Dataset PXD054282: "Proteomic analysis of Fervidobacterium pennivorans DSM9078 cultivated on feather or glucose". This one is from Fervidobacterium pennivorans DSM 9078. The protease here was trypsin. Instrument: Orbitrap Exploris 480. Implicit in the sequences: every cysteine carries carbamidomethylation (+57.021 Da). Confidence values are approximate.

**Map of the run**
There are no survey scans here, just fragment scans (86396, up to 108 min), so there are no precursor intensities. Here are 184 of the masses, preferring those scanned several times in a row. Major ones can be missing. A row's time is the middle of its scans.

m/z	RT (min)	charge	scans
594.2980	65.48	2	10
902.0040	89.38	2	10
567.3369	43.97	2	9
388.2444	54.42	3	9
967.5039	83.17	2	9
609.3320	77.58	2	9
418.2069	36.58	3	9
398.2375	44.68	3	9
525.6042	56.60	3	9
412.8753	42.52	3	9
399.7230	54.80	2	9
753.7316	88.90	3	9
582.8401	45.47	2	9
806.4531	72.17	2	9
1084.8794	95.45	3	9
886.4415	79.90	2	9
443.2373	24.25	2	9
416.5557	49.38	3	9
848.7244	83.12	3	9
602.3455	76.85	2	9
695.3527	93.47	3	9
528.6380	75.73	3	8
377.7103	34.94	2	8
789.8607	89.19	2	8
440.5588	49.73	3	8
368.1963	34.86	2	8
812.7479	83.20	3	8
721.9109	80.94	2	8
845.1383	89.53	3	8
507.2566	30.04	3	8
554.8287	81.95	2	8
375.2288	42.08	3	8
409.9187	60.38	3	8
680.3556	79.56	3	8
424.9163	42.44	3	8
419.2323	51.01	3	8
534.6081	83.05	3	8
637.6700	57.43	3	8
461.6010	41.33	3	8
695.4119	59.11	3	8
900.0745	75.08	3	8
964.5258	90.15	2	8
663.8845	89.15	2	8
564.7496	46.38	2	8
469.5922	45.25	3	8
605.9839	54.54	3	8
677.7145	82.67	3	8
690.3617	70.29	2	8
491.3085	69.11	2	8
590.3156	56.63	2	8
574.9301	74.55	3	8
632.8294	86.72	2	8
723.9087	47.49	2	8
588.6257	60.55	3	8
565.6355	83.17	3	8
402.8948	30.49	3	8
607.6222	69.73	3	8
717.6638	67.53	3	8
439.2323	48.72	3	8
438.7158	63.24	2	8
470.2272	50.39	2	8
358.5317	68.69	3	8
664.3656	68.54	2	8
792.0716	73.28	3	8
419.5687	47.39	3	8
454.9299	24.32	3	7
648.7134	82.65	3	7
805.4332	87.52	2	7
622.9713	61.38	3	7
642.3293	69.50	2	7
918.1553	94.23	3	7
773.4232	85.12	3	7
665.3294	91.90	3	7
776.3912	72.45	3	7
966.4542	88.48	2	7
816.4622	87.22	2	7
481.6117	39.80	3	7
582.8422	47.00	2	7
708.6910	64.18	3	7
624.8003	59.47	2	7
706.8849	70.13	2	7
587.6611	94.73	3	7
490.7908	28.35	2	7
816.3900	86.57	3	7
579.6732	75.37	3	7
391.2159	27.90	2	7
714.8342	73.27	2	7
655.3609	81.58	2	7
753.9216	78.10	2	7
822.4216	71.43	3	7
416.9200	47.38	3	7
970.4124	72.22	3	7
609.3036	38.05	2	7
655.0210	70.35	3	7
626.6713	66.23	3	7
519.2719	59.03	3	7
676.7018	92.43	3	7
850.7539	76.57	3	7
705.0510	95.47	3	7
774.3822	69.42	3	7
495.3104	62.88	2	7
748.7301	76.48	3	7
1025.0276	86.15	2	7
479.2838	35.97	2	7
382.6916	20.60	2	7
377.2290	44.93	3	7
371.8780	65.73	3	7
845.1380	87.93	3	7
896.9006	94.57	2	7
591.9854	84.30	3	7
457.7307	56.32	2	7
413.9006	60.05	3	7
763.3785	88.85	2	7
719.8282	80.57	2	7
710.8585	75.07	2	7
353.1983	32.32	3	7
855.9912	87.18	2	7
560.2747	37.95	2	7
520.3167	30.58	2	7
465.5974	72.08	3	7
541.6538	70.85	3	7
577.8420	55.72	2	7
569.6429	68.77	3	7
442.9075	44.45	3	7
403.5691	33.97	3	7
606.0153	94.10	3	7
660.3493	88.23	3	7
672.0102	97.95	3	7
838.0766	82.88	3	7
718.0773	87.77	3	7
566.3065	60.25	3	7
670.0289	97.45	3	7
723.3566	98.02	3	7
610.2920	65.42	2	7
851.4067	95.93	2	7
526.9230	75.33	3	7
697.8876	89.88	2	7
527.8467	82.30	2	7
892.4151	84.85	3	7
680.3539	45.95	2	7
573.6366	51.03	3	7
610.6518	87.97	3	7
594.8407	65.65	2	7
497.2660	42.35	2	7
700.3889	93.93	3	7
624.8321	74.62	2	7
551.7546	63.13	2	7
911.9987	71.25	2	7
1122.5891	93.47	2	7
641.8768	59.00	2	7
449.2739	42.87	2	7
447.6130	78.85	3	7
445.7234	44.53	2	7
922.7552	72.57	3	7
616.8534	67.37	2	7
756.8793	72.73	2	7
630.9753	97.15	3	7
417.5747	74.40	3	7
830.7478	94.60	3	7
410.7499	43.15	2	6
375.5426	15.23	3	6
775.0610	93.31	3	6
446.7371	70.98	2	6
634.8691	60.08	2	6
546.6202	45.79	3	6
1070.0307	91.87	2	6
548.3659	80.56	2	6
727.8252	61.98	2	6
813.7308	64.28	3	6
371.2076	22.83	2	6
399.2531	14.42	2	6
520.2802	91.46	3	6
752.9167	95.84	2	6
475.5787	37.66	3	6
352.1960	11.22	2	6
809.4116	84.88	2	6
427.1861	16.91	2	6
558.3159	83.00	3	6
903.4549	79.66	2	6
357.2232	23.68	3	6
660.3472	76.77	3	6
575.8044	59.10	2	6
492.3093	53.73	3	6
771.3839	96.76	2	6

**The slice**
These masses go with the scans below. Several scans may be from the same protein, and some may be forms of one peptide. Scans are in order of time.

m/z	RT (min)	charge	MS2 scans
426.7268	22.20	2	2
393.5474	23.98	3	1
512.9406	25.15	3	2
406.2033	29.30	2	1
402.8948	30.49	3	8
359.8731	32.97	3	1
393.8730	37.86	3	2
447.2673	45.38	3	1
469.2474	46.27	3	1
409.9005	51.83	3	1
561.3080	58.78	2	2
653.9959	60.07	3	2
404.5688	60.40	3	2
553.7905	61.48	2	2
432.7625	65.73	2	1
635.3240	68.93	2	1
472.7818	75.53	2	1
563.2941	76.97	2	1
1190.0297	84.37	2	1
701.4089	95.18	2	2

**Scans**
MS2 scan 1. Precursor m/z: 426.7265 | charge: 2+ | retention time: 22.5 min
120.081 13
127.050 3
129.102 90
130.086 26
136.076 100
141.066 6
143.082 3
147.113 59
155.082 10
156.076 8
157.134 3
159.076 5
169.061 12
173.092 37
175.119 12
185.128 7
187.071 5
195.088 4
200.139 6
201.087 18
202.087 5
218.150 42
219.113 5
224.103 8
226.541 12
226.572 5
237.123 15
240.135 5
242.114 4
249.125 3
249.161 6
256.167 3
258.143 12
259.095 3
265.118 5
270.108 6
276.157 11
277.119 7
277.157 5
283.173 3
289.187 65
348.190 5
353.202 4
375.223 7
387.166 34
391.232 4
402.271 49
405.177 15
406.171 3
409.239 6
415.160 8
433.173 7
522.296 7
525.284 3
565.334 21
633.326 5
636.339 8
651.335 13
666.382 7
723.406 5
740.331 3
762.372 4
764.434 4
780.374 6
Peptide call: EGTYLAAK [confident]
Peak assignments: y_1 +K (147.113) | y_2 +A (218.150) | y_3 +A (289.187) | y_4 +L (402.271) | y_5 +Y (565.334) | y_5++ (283.173) | y_6 +T (666.382) | y_7 +G (723.406) | b_2 +EG (187.071) | y_1-H2O (129.102) | y_1-NH3 (130.086) | y_2-H2O (200.139) | y_7-H2O++ (353.202) | b_2-H2O (169.061) | b_3-H2O (270.108) | b_4-H2O (433.173) | a_2 (159.076) | internal-AA (143.082) | internal-LA-CO (157.134) | internal-LA (185.128) | internal-TY-CO (237.123) | internal-YL-CO (249.161) | internal-LAA (256.167) | internal-TY (265.118) | internal-YL (277.157) | internal-YLA (348.190) | imm Y (136.076)

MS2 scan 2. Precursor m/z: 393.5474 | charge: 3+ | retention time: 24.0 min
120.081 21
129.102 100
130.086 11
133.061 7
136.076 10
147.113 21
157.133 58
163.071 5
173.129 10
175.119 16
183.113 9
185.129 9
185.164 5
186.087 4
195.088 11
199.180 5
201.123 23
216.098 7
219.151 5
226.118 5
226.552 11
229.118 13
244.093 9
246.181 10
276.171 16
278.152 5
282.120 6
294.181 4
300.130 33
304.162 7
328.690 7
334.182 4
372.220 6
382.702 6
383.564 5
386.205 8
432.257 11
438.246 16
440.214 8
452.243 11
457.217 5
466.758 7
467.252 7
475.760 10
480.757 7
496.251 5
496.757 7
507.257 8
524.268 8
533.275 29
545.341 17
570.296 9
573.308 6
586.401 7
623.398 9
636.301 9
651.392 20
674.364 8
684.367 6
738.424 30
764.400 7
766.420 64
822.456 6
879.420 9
Peptide call: IDQGRLPVHGS [confident]
Peak assignments: y_2 +GS (163.071) | y_3 +H (300.130) | y_5 +PV (496.251) | y_8 +GRL (822.456) | y_9++ +Q (475.760) | y_10++ +D (533.275) | b_2 +ID (229.118) | b_5 +QGR (570.296) | y_3-H2O (282.120) | y_9-H2O++ (466.758) | y_9-NH3++ (467.252) | y_10-H2O++ (524.268) | a_2 (201.123)

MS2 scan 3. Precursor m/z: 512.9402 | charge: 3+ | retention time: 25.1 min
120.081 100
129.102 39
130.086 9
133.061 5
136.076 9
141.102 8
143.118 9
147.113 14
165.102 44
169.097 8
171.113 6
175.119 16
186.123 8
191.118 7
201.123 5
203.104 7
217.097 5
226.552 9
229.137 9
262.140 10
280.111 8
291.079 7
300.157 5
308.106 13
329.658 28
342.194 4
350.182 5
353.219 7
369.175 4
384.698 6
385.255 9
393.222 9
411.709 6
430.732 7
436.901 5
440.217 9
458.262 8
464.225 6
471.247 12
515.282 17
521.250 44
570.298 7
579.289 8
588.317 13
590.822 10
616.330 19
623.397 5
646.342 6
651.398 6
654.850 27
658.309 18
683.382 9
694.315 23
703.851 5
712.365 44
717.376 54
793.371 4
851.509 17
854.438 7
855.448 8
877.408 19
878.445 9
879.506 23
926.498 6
Against scan 2, the neutral mass is about 358.18 Da heavier. The peaks in common include that scan's b_5. Moved by the same mass, divided by the ion's charge: that scan's y_2 to 521.250 (y_5 here), y_3 to 658.309 (y_6 here), y_5 to 854.438 (y_8 here), y_9++ to 654.850 (y_12++ here), y_10++ to 712.365 (y_13++ here).
Peptide call: IDQGRLPVHGSMAR [confident]
Peak assignments: y_1 +R (175.119) | y_4 +SMA (464.225) | y_5 +G (521.250) | y_6 +H (658.309) | y_6++ (329.658) | y_8 +PV (854.438) | y_11++ +GRL (590.822) | y_12++ +Q (654.850) | y_12+++ (436.901) | y_13++ +D (712.365) | b_5 (570.298) | b_6 +L (683.382) | b_6++ (342.194) | b_8 +PV (879.506) | y_13-NH3++ (703.851) | a_2 (201.123) | a_8 (851.509)
Likely also present: FCTTGPVDK/2 at m/z 512.74, with y_1 (147.113) | y_2 (262.140) | b_2 (308.106) | y_4 (458.262) | y_5 (515.282) | y_6 (616.330) | y_7 (717.376) | y_8 (877.408)

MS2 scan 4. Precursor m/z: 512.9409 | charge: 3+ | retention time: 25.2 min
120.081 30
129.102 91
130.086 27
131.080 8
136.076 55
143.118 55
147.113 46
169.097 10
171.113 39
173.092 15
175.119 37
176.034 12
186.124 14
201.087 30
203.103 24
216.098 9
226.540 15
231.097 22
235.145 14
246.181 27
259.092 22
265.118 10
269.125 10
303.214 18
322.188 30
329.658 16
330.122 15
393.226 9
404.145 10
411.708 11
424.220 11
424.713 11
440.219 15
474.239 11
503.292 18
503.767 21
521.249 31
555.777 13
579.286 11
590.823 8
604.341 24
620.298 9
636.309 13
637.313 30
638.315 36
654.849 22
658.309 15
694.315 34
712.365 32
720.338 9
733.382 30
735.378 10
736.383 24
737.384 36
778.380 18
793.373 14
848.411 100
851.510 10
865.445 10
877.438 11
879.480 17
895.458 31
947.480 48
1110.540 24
Same precursor as scan 3 and at about the same time. Shared peaks include that scan's y_1, y_5, y_6, y_6++, y_11++, y_12++ and y_13++.
Peptide call: IDQGRLPVHGSMAR [probable]
Peak assignments: y_1 +R (175.119) | y_5 (521.249) | y_6 +H (658.309) | y_6++ (329.658) | y_11++ (590.823) | y_12++ +Q (654.849) | y_13++ +D (712.365)
Likely also present: VAEEYVDETAEKR/3 at m/z 513.58, with b_2 (171.113) | y_2 (303.214) | y_4 (503.292) | y_5 (604.341) | y_6 (733.382) | y_7 (848.411) | y_8 (947.480) | y_9 (1110.540)

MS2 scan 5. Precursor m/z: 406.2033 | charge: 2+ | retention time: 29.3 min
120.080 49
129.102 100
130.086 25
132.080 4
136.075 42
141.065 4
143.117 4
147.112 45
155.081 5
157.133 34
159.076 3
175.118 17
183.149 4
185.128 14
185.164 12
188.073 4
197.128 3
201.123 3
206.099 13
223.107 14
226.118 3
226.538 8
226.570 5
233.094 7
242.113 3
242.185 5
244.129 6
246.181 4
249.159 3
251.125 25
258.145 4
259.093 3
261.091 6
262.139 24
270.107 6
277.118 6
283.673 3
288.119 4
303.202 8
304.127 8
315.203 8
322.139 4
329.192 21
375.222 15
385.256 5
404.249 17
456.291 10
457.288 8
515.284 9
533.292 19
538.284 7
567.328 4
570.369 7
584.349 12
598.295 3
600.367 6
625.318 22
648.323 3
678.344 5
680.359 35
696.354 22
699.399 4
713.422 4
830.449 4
Peptide call: MFETGVK [confident]
Peak assignments: y_1 +K (147.112) | y_2 +V (246.181) | y_3 +G (303.202) | y_4 +T (404.249) | y_5 +E (533.292) | y_6 +F (680.359) | y_1-H2O (129.102) | y_1-NH3 (130.086) | y_5-H2O (515.284) | y_5-H2O++ (258.145) | internal-ETG-H2O (270.107) | internal-ETG (288.119) | imm F (120.080)
Likely also present: MEEMELKPGR/3 at m/z 407.20, with y_1 (175.118) | b_2 (261.091) | y_3 (329.192) | y_4 (457.288) | y_5 (570.369) | y_7 (830.449)

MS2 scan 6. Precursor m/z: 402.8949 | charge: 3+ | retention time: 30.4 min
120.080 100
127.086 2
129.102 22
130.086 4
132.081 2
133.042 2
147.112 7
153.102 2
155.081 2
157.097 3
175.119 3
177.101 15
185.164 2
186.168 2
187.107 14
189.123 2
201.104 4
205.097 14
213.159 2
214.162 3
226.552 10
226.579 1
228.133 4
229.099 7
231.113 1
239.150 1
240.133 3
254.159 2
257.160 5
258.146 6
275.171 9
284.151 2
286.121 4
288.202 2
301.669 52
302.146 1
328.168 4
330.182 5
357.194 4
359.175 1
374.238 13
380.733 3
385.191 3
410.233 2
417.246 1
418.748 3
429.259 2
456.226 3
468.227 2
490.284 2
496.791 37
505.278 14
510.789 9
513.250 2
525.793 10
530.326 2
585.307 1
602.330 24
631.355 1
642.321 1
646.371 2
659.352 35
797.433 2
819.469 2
Peptide call: unassigned

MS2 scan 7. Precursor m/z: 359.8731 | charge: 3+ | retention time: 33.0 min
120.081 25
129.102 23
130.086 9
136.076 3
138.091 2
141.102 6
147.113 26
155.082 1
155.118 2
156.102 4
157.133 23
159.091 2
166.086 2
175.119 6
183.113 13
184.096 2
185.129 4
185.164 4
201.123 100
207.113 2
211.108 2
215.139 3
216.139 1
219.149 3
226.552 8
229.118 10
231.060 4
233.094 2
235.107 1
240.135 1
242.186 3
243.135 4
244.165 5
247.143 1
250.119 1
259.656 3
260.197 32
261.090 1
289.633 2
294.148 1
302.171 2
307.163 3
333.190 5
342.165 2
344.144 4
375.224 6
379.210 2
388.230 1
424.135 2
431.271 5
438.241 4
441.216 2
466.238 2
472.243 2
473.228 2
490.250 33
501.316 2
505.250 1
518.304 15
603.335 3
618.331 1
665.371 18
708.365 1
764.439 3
Peptide call: ALEVFSAGKR [confident]
Peak assignments: y_1 +R (175.119) | y_4 +AGK (431.271) | y_4++ (216.139) | y_5 +S (518.304) | y_5++ (259.656) | y_6 +F (665.371) | y_6++ (333.190) | y_7 +V (764.439) | b_2 +AL (185.129) | y_8-H2O++ (438.241) | a_2 (157.133) | imm F (120.081)

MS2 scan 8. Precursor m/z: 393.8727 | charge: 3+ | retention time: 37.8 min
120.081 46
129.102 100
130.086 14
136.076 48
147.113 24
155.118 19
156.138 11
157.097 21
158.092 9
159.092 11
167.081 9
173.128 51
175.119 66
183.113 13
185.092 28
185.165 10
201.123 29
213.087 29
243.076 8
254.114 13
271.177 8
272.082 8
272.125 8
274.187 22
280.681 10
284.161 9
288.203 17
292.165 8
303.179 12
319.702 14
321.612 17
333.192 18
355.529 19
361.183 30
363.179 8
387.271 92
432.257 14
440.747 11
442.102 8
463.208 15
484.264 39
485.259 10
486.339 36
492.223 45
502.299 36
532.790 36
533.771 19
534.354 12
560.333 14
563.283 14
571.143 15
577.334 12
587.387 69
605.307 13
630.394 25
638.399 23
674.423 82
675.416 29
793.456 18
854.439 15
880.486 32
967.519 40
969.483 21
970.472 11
Peptide call: IPDYKTEWK [probable]
Peak assignments: y_1 +K (147.113) | y_2 +W (333.192) | y_4 +TE (563.283) | y_6 +YK (854.439) | y_8++ +PD (533.771) | y_1-H2O (129.102) | y_1-NH3 (130.086) | imm Y (136.076) | imm W (159.092)
Likely also present: LSTVVLR/2 at m/z 394.26, with y_1 (175.119) | b_2 (201.123) | y_2 (288.203) | y_3 (387.271) | y_4 (486.339) | y_5 (587.387) | y_6 (674.423)

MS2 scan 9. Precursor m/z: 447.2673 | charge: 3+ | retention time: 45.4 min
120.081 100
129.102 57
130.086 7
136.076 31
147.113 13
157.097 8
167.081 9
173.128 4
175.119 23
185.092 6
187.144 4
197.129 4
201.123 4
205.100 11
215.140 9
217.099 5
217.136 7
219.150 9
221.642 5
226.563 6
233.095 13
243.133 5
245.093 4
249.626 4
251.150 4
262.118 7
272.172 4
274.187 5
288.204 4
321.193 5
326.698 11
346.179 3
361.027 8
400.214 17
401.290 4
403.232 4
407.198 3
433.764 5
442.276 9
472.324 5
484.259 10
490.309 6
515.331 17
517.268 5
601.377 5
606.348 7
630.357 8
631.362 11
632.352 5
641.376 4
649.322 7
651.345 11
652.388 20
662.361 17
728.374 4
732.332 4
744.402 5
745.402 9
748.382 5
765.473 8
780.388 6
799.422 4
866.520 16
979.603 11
Peptide call: KTMLTLHNLIR [confident]
Peak assignments: y_1 +R (175.119) | y_2 +I (288.204) | y_3 +L (401.290) | y_4 +N (515.331) | y_5 +H (652.388) | y_5++ (326.698) | y_6 +L (765.473) | y_7 +T (866.520) | y_7++ (433.764) | y_8 +L (979.603) | y_8++ (490.309) | y_10++ +TM (606.348) | internal-TML (346.179)

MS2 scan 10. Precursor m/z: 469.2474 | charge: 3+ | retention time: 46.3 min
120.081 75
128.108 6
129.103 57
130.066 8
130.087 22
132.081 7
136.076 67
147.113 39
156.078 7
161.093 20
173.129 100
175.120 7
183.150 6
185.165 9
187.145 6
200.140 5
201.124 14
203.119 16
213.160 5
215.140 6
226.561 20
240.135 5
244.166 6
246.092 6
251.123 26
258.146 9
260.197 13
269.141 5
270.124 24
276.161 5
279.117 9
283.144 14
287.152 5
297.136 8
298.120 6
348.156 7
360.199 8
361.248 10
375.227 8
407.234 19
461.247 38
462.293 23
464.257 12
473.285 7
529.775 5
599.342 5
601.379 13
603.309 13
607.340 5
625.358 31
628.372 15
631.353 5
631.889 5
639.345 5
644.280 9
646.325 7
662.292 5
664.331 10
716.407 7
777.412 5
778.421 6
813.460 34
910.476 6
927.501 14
Peptide call: SIFMNPDKINAR [possible] or SIFMNPDKLNAR [possible]
Peak assignments (first sequence): y_1 +R (175.120) | y_3 +NA (360.199) | y_4 +I (473.285) | y_5 +K (601.379) | y_6 +D (716.407) | y_7 +P (813.460) | y_7++ (407.234) | y_8 +N (927.501) | y_8++ (464.257) | y_9++ +M (529.775) | y_10++ +F (603.309) | b_2 +SI (201.124) | y_8-NH3 (910.476) | a_2 (173.129) | internal-PDKINA (639.345) | imm F (120.081)

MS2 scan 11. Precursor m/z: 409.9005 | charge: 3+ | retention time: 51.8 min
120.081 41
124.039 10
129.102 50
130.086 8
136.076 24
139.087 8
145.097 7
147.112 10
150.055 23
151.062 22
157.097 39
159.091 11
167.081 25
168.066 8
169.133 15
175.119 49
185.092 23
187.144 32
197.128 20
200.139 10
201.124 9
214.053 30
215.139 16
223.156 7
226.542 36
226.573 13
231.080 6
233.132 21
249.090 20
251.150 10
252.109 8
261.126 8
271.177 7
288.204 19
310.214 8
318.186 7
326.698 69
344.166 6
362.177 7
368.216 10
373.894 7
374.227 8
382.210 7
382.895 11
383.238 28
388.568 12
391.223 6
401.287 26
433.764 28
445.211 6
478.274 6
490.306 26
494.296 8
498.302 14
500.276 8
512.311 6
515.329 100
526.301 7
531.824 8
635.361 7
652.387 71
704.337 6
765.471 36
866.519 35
Compared with scan 9, the neutral mass is about 112.10 Da lighter. Recurring here: that scan's y_3, y_4, y_5, y_5++, y_6, y_7, y_7++ and y_8++.
Peptide call: TM[+15.9949]LTLHNLIR [confident]
Peak assignments: y_1 +R (175.119) | y_2 +I (288.204) | y_3 +L (401.287) | y_4 +N (515.329) | y_5 +H (652.387) | y_5++ (326.698) | y_6 +L (765.471) | y_6++ (383.238) | y_7 +T (866.519) | y_7++ (433.764) | y_8++ +L (490.306) | b_2 +TM[+15.9949] (249.090) | b_3 +L (362.177) | y_2-NH3 (271.177) | y_4-NH3 (498.302) | y_5-NH3 (635.361) | y_5-NH3++ (318.186) | b_2-CH4SO (185.092) | b_2-H2O (231.080) | b_3-H2O (344.166) | b_4-H2O (445.211) | b_5-CH4SO (512.311) | precursor-CH4SO+++ (388.568) | internal-LT-CO (187.144) | internal-LT-H2O (197.128) | internal-LT (215.139) | internal-LH-CO (223.156) | internal-M[+15.9949]L-CO (233.132) | internal-LH (251.150) | internal-HN (252.109) | internal-M[+15.9949]L (261.126) | internal-LHNL (478.274)

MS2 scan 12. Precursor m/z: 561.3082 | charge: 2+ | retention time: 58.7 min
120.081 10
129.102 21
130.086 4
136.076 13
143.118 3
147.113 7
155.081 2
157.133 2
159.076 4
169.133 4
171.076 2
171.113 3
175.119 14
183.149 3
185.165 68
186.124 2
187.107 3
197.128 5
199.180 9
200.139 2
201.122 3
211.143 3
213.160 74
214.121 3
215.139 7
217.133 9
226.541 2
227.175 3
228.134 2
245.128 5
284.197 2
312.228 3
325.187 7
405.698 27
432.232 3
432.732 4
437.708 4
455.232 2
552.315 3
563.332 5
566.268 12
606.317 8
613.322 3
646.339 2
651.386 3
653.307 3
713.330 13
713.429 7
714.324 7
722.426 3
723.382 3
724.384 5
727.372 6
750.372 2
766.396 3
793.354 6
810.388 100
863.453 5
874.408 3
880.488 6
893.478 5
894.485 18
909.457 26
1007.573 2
Peptide call: VIVPFNNYR [confident]
Peak assignments: y_1 +R (175.119) | y_4 +NNY (566.268) | y_5 +F (713.330) | y_6 +P (810.388) | y_6++ (405.698) | y_7 +V (909.457) | y_7++ (455.232) | b_2 +VI (213.160) | b_3 +V (312.228) | y_6-NH3 (793.354) | a_2 (185.165) | internal-VP-CO (169.133) | internal-VP (197.128) | internal-PF-CO (217.133) | internal-PF (245.128) | imm F (120.081) | imm Y (136.076)

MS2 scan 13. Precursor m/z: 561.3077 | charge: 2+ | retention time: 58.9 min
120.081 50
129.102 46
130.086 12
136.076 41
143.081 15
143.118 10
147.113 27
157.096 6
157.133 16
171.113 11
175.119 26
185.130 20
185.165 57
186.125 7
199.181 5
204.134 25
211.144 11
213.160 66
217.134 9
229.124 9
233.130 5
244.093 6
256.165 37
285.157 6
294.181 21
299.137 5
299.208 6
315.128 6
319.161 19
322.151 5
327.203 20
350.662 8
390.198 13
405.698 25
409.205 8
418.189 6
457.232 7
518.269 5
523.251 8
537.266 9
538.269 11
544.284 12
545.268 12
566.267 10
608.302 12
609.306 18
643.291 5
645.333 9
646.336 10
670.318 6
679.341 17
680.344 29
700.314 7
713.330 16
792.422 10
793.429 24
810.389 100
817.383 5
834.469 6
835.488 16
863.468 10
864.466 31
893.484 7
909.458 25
The same precursor as scan 12 and at about the same time. The peaks in common include scan 12's b_2, y_1, y_4, y_5, y_6, y_6++ and y_7.
Peptide call: VIVPFNNYR [confident]
Peak assignments: y_1 +R (175.119) | y_4 +NNY (566.267) | y_5 +F (713.330) | y_6 +P (810.389) | y_6++ (405.698) | y_7 +V (909.458) | b_2 +VI (213.160) | a_2 (185.165) | imm F (120.081) | imm Y (136.076)
Likely also present: AAIALAAGADFK/2 at m/z 559.81, with b_2 (143.081) | y_1 (147.113) | b_3 (256.165) | y_2 (294.181) | b_4 (327.203) | y_3 (409.205) | y_5 (537.266) | y_6 (608.302) | y_7 (679.341) | y_8 (792.422)

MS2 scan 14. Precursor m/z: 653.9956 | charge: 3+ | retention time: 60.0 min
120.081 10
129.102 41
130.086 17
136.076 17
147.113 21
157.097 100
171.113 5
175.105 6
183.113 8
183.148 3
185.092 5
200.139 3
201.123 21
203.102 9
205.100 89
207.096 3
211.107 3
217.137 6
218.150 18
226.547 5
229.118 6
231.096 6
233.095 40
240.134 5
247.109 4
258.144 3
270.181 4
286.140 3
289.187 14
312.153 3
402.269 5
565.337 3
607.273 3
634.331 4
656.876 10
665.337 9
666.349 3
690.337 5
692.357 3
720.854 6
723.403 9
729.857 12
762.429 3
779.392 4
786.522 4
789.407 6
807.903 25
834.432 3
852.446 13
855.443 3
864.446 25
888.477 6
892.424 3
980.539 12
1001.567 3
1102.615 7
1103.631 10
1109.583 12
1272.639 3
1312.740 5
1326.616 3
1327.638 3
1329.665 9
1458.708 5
Compared with scan 1, the neutral mass is about 1107.53 Da heavier. Recurring here: scan 1's y_1, y_2, y_3, y_4, y_5 and y_7.
Peptide call: TMLGVEGYEKEGTYLAAK [confident]
Peak assignments: y_1 +K (147.113) | y_2 +A (218.150) | y_3 +A (289.187) | y_4 +L (402.269) | y_5 +Y (565.337) | y_7 +GT (723.403) | y_8 +E (852.446) | y_9 +K (980.539) | y_10 +E (1109.583) | y_11 +Y (1272.639) | y_12 +G (1329.665) | y_12++ (665.337) | y_13 +E (1458.708) | y_13++ (729.857) | y_14++ +V (779.392) | y_15++ +G (807.903) | y_16++ +L (864.446) | b_2 +TM (233.095) | y_1-H2O (129.102) | y_1-NH3 (130.086) | y_2-H2O (200.139) | y_2-NH3 (201.123) | y_8-H2O (834.432) | y_13-H2O++ (720.854) | y_16-H2O++ (855.443) | a_2 (205.100) | internal-GV (157.097) | internal-LG (171.113) | internal-VE-H2O (211.107) | internal-VE (229.118) | internal-EK-H2O (240.134) | internal-EK (258.144) | internal-LGV (270.181) | internal-GVE (286.140) | imm Y (136.076)

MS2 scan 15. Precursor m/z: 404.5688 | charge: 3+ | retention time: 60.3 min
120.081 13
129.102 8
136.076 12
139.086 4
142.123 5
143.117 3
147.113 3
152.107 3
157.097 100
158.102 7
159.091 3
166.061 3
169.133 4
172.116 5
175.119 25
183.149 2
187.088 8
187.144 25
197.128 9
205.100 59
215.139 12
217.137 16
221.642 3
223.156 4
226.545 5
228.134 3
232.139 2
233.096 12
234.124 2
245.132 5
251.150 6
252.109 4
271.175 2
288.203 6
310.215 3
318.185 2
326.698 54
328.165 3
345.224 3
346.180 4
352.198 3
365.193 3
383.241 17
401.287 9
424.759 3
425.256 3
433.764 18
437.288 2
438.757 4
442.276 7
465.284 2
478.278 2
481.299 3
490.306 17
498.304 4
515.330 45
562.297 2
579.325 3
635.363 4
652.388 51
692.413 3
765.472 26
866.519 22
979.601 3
Relative to scan 11, this peptide measures about 16.00 Da lighter. Shared peaks include scan 11's y_4, y_5, y_5++, y_6, y_6++, y_7, y_7++ and y_8++. Shifted by that mass: scan 11's b_2 to 233.096, b_3 to 346.180.
Peptide call: TMLTLHNLIR [confident]
Peak assignments: y_1 +R (175.119) | y_2 +I (288.203) | y_3 +L (401.287) | y_4 +N (515.330) | y_5 +H (652.388) | y_5++ (326.698) | y_6 +L (765.472) | y_6++ (383.241) | y_7 +T (866.519) | y_7++ (433.764) | y_8 +L (979.601) | y_8++ (490.306) | b_2 +TM (233.096) | b_3 +L (346.180) | y_2-NH3 (271.175) | y_4-NH3 (498.304) | y_5-NH3 (635.363) | y_7-H2O++ (424.759) | y_8-H2O++ (481.299) | b_3-H2O (328.165) | a_2 (205.100) | a_3 (318.185) | internal-LT-CO (187.144) | internal-LT-H2O (197.128) | internal-LT (215.139) | internal-ML-CO (217.137) | internal-LH-CO (223.156) | internal-NL (228.134) | internal-ML (245.132) | internal-LH (251.150) | internal-HN (252.109) | internal-TLH (352.198) | internal-LHN (365.193) | internal-LTLH (465.284) | internal-LHNL (478.278)

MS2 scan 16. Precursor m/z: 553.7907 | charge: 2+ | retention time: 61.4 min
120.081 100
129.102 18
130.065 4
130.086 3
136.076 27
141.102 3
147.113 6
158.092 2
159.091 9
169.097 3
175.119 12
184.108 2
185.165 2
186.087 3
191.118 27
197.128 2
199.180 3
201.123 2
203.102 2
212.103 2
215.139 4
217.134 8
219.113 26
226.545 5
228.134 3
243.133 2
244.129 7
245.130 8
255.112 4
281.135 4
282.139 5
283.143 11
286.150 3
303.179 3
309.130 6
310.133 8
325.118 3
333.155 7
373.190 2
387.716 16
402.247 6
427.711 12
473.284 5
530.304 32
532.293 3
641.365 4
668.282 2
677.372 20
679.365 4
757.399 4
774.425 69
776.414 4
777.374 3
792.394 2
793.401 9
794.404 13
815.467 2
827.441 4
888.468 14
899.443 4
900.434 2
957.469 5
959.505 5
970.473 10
Peptide call: FANPFGAVQR [confident]
Peak assignments: y_1 +R (175.119) | y_2 +Q (303.179) | y_3 +V (402.247) | y_4 +A (473.284) | y_5 +G (530.304) | y_6 +F (677.372) | y_7 +P (774.425) | y_7++ (387.716) | y_8 +N (888.468) | y_9 +A (959.505) | b_2 +FA (219.113) | b_3 +N (333.155) | y_1-NH3 (158.092) | y_2-NH3 (286.150) | y_7-NH3 (757.399) | a_2 (191.118) | internal-NP-CO (184.108) | internal-AN (186.087) | internal-NP (212.103) | internal-PF-CO (217.134) | internal-VQ (228.134) | internal-PF (245.130) | internal-PFGA (373.190) | imm F (120.081)

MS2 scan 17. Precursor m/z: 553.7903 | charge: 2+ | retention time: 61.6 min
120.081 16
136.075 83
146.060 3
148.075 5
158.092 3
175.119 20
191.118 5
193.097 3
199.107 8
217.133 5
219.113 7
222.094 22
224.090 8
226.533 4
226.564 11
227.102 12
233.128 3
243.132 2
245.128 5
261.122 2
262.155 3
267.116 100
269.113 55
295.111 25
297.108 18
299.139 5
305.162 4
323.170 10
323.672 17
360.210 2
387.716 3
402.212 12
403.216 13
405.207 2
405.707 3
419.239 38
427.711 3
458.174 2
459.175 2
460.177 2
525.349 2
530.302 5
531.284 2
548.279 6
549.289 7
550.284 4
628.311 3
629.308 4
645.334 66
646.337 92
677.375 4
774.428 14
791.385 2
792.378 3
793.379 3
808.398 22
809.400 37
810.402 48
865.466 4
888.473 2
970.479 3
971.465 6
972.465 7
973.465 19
Same precursor as scan 16 and at about the same time. Recurring here: that scan's b_2, y_1, y_5, y_6, y_7, y_7++ and y_8.
Peptide call: FANPFGAVQR [likely]
Peak assignments: y_1 +R (175.119) | y_5 (530.302) | y_6 +F (677.375) | y_7 +P (774.428) | y_7++ (387.716) | y_8 +N (888.473) | b_2 +FA (219.113) | y_1-NH3 (158.092) | a_2 (191.118) | a_3 (305.162) | imm F (120.081)

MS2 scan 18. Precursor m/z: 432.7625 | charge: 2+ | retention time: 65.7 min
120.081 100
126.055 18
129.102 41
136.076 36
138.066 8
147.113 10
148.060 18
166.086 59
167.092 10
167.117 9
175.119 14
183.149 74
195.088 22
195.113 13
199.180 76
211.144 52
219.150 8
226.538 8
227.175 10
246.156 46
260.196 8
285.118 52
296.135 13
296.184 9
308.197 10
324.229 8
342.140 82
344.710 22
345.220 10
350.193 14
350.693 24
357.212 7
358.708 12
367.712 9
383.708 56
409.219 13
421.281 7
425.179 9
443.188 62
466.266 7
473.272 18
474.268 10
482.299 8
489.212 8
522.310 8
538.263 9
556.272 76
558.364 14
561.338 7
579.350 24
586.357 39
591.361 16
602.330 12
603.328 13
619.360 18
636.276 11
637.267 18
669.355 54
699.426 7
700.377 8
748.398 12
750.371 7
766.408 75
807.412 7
Peptide call: KTSGVLIF [possible]
Peak assignments: y_1 +F (166.086) | b_5 (473.272) | b_6 +L (586.357) | b_7 +I (699.426) | a_6 (558.364) | imm F (120.081)

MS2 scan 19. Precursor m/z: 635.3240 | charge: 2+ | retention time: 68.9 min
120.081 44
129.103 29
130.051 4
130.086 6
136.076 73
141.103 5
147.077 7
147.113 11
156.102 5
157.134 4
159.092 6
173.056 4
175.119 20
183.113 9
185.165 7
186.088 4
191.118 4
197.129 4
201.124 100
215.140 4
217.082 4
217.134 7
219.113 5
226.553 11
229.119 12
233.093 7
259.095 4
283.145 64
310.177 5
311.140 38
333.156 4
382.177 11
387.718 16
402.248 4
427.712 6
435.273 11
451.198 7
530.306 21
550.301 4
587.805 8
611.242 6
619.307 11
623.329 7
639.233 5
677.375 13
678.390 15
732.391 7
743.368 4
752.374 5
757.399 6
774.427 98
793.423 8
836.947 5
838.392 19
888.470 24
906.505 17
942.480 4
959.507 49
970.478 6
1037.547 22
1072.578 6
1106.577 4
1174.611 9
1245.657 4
Against scan 16, this peptide measures about 163.07 Da heavier. Recurring here: that scan's y_1, y_3, y_5, y_6, y_7, y_7++, y_8 and y_9. Shifted by that mass: scan 16's b_2 to 382.177 (b_3 here).
Peptide call: YFANPFGAVQR [confident]
Peak assignments: y_1 +R (175.119) | y_3 +VQ (402.248) | y_5 +GA (530.306) | y_6 +F (677.375) | y_7 +P (774.427) | y_7++ (387.718) | y_8 +N (888.470) | y_9 +A (959.507) | y_10 +F (1106.577) | b_2 +YF (311.140) | b_3 +A (382.177) | y_7-NH3 (757.399) | y_9-NH3 (942.480) | a_2 (283.145) | internal-AN (186.088) | internal-FA-CO (191.118) | internal-FA (219.113) | internal-FAN (333.156) | imm F (120.081) | imm Y (136.076)

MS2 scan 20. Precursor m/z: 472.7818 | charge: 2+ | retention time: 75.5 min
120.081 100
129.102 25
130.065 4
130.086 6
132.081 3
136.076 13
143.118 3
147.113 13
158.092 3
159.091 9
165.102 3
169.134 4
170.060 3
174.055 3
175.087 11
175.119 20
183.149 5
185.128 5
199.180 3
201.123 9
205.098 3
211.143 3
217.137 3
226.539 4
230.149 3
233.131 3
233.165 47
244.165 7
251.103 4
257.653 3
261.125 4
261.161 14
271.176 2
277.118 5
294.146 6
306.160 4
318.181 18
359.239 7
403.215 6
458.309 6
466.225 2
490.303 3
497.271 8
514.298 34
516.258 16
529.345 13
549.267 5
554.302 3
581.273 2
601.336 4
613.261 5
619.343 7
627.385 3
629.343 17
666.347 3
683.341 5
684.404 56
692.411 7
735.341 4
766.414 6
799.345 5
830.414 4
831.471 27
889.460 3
Peptide call: IFGLPIER [confident]
Peak assignments: y_1 +R (175.119) | y_4 +PIE (514.298) | y_4++ (257.653) | y_5 +L (627.385) | y_6 +G (684.404) | y_7 +F (831.471) | b_2 +IF (261.161) | b_3 +G (318.181) | y_1-NH3 (158.092) | y_4-NH3 (497.271) | a_2 (233.165) | internal-LP-CO (183.149) | internal-FG (205.098) | internal-LP (211.143) | imm F (120.081)

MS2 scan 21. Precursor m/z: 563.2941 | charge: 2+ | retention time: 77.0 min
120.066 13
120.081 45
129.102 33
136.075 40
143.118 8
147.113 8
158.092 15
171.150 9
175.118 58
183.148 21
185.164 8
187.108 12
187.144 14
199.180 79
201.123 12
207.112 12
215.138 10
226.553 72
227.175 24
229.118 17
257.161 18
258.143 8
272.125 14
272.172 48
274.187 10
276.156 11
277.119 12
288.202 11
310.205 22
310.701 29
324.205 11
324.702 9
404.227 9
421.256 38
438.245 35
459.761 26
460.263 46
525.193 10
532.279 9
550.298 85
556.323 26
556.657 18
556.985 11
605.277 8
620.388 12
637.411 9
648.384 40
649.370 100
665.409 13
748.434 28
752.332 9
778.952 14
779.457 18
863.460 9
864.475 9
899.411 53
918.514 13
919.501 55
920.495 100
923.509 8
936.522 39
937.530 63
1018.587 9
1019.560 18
Peptide call: IIFFDDVEK [probable]
Peak assignments: y_1 +K (147.113) | y_2 +E (276.156) | y_5 +DDV (605.277) | y_7 +FF (899.411) | b_2 +II (227.175) | y_1-H2O (129.102) | y_2-H2O (258.143) | a_2 (199.180) | imm F (120.081)
Likely also present: QGIRPIVGDVVEFVR/3 at m/z 561.99, with y_1 (175.118) | y_2 (274.187) | y_3 (421.256) | y_4 (550.298) | b_6 (665.409) | y_6 (748.434) | y_7 (863.460) | b_9 (936.522)

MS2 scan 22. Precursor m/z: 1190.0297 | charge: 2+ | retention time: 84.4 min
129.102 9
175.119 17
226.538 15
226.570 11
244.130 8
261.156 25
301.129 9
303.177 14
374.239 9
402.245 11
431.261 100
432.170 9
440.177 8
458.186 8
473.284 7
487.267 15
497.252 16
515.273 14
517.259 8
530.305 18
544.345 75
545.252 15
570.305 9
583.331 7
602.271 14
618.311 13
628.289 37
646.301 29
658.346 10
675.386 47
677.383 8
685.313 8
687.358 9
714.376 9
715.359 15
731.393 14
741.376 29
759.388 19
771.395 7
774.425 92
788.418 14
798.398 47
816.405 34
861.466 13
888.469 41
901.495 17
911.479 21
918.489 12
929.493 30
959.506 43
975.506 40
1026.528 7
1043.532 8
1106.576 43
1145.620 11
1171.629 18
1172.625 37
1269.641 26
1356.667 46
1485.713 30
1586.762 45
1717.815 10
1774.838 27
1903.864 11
Relative to scan 19, this peptide measures about 1109.41 Da heavier. Recurring here: scan 19's y_1, y_3, y_5, y_7, y_8, y_9 and y_10.
Peptide call: GTTSEEGMTESYFANPFGAVQR [confident]
Peak assignments: y_1 +R (175.119) | y_2 +Q (303.177) | y_3 +V (402.245) | y_4 +A (473.284) | y_5 +G (530.305) | y_7 +PF (774.425) | y_8 +N (888.469) | y_9 +A (959.506) | y_10 +F (1106.576) | y_11 +Y (1269.641) | y_12 +S (1356.667) | y_13 +E (1485.713) | y_14 +T (1586.762) | y_15 +M (1717.815) | y_16 +G (1774.838) | y_17 +E (1903.864) | b_5-H2O (458.186)

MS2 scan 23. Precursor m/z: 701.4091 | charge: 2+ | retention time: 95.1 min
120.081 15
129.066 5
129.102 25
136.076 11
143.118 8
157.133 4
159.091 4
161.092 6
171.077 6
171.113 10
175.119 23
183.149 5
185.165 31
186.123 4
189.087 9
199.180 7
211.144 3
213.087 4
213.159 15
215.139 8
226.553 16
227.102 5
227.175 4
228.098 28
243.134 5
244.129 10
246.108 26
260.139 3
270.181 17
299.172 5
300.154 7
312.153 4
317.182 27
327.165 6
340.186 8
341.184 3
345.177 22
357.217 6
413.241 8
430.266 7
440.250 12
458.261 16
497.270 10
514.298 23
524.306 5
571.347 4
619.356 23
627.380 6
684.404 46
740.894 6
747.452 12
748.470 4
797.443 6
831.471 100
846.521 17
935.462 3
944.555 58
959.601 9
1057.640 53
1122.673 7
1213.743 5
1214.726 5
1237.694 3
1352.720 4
Relative to scan 20, the neutral mass is about 457.25 Da heavier. Recurring here: scan 20's y_1, y_4, y_5, y_6 and y_7.
Peptide call: TSGVLIFGLPIER [confident]
Peak assignments: y_1 +R (175.119) | y_4 +PIE (514.298) | y_5 +L (627.380) | y_6 +G (684.404) | y_7 +F (831.471) | y_8 +I (944.555) | y_9 +L (1057.640) | b_2 +TS (189.087) | b_3 +G (246.108) | b_4 +V (345.177) | b_5 +L (458.261) | b_6 +I (571.347) | y_4-NH3 (497.270) | b_2-H2O (171.077) | b_3-H2O (228.098) | b_4-H2O (327.165) | b_5-H2O (440.250) | a_2 (161.092) | a_4 (317.182) | a_5 (430.266) | internal-GL-CO (143.118) | internal-GL (171.113) | internal-LP-CO (183.149) | internal-LI-CO (199.180) | internal-LP (211.144) | internal-IE-CO (215.139) | internal-LI (227.175) | internal-IE (243.134) | internal-SGV (244.129) | internal-PIE (340.186) | imm F (120.081)
Likely also present: VLGLELGADDYIVKPFSIR/3 at m/z 702.39, with b_2 (213.159) | b_3 (270.181) | y_5 (619.356) | y_6 (747.452) | y_7 (846.521) | y_8 (959.601) | y_9 (1122.673) | y_10 (1237.694) | y_11 (1352.720)

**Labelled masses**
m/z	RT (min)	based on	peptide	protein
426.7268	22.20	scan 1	EGTYLAAK	Phosphoenolpyruvate carboxykinase (H9UC35)
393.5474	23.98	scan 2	IDQGRLPVHGS	Phosphoenolpyruvate carboxykinase (H9UC35)
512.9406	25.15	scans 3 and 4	IDQGRLPVHGSMAR	Phosphoenolpyruvate carboxykinase (H9UC35)
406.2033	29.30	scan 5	MFETGVK	Phosphoenolpyruvate carboxykinase (H9UC35)
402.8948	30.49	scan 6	not assigned	-
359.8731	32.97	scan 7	ALEVFSAGKR	Phosphoenolpyruvate carboxykinase (H9UC35)
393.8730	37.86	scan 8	IPDYKTEWK	Phosphoenolpyruvate carboxykinase (H9UC35)
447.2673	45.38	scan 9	KTMLTLHNLIR	Phosphoenolpyruvate carboxykinase (H9UC35)
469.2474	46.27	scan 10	SIFMNPDKINAR (I or L uncertain)	Phosphoenolpyruvate carboxykinase (H9UC35)
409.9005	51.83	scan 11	TM[+15.9949]LTLHNLIR	Phosphoenolpyruvate carboxykinase (H9UC35)
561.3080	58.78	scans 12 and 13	VIVPFNNYR	Phosphoenolpyruvate carboxykinase (H9UC35)
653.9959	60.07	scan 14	TMLGVEGYEKEGTYLAAK	Phosphoenolpyruvate carboxykinase (H9UC35)
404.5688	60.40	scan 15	TMLTLHNLIR	Phosphoenolpyruvate carboxykinase (H9UC35)
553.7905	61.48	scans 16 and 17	FANPFGAVQR	Phosphoenolpyruvate carboxykinase (H9UC35)
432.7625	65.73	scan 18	KTSGVLIF (only a guess)	Phosphoenolpyruvate carboxykinase (H9UC35), if the peptide is right
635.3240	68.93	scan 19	YFANPFGAVQR	Phosphoenolpyruvate carboxykinase (H9UC35)
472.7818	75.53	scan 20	IFGLPIER	Phosphoenolpyruvate carboxykinase (H9UC35)
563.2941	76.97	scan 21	IIFFDDVEK	Phosphoenolpyruvate carboxykinase (H9UC35)
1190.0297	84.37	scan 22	GTTSEEGMTESYFANPFGAVQR	Phosphoenolpyruvate carboxykinase (H9UC35)
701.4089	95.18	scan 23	TSGVLIFGLPIER	Phosphoenolpyruvate carboxykinase (H9UC35)

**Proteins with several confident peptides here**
- Scans 1, 2, 3, 4, 5, 7, 8, 9, 10, 11, 12, 13, 14, 15, 16, 19, 20, 21, 22 and 23: 17 peptides of Phosphoenolpyruvate carboxykinase (Ferpe_0968, H9UC35). These scans cover residues 274-295, 324-348, 430-450, 477-495, 499-520, 535-541 and 547-564 of its 573 residues. Scans 17 and 18 may belong here too.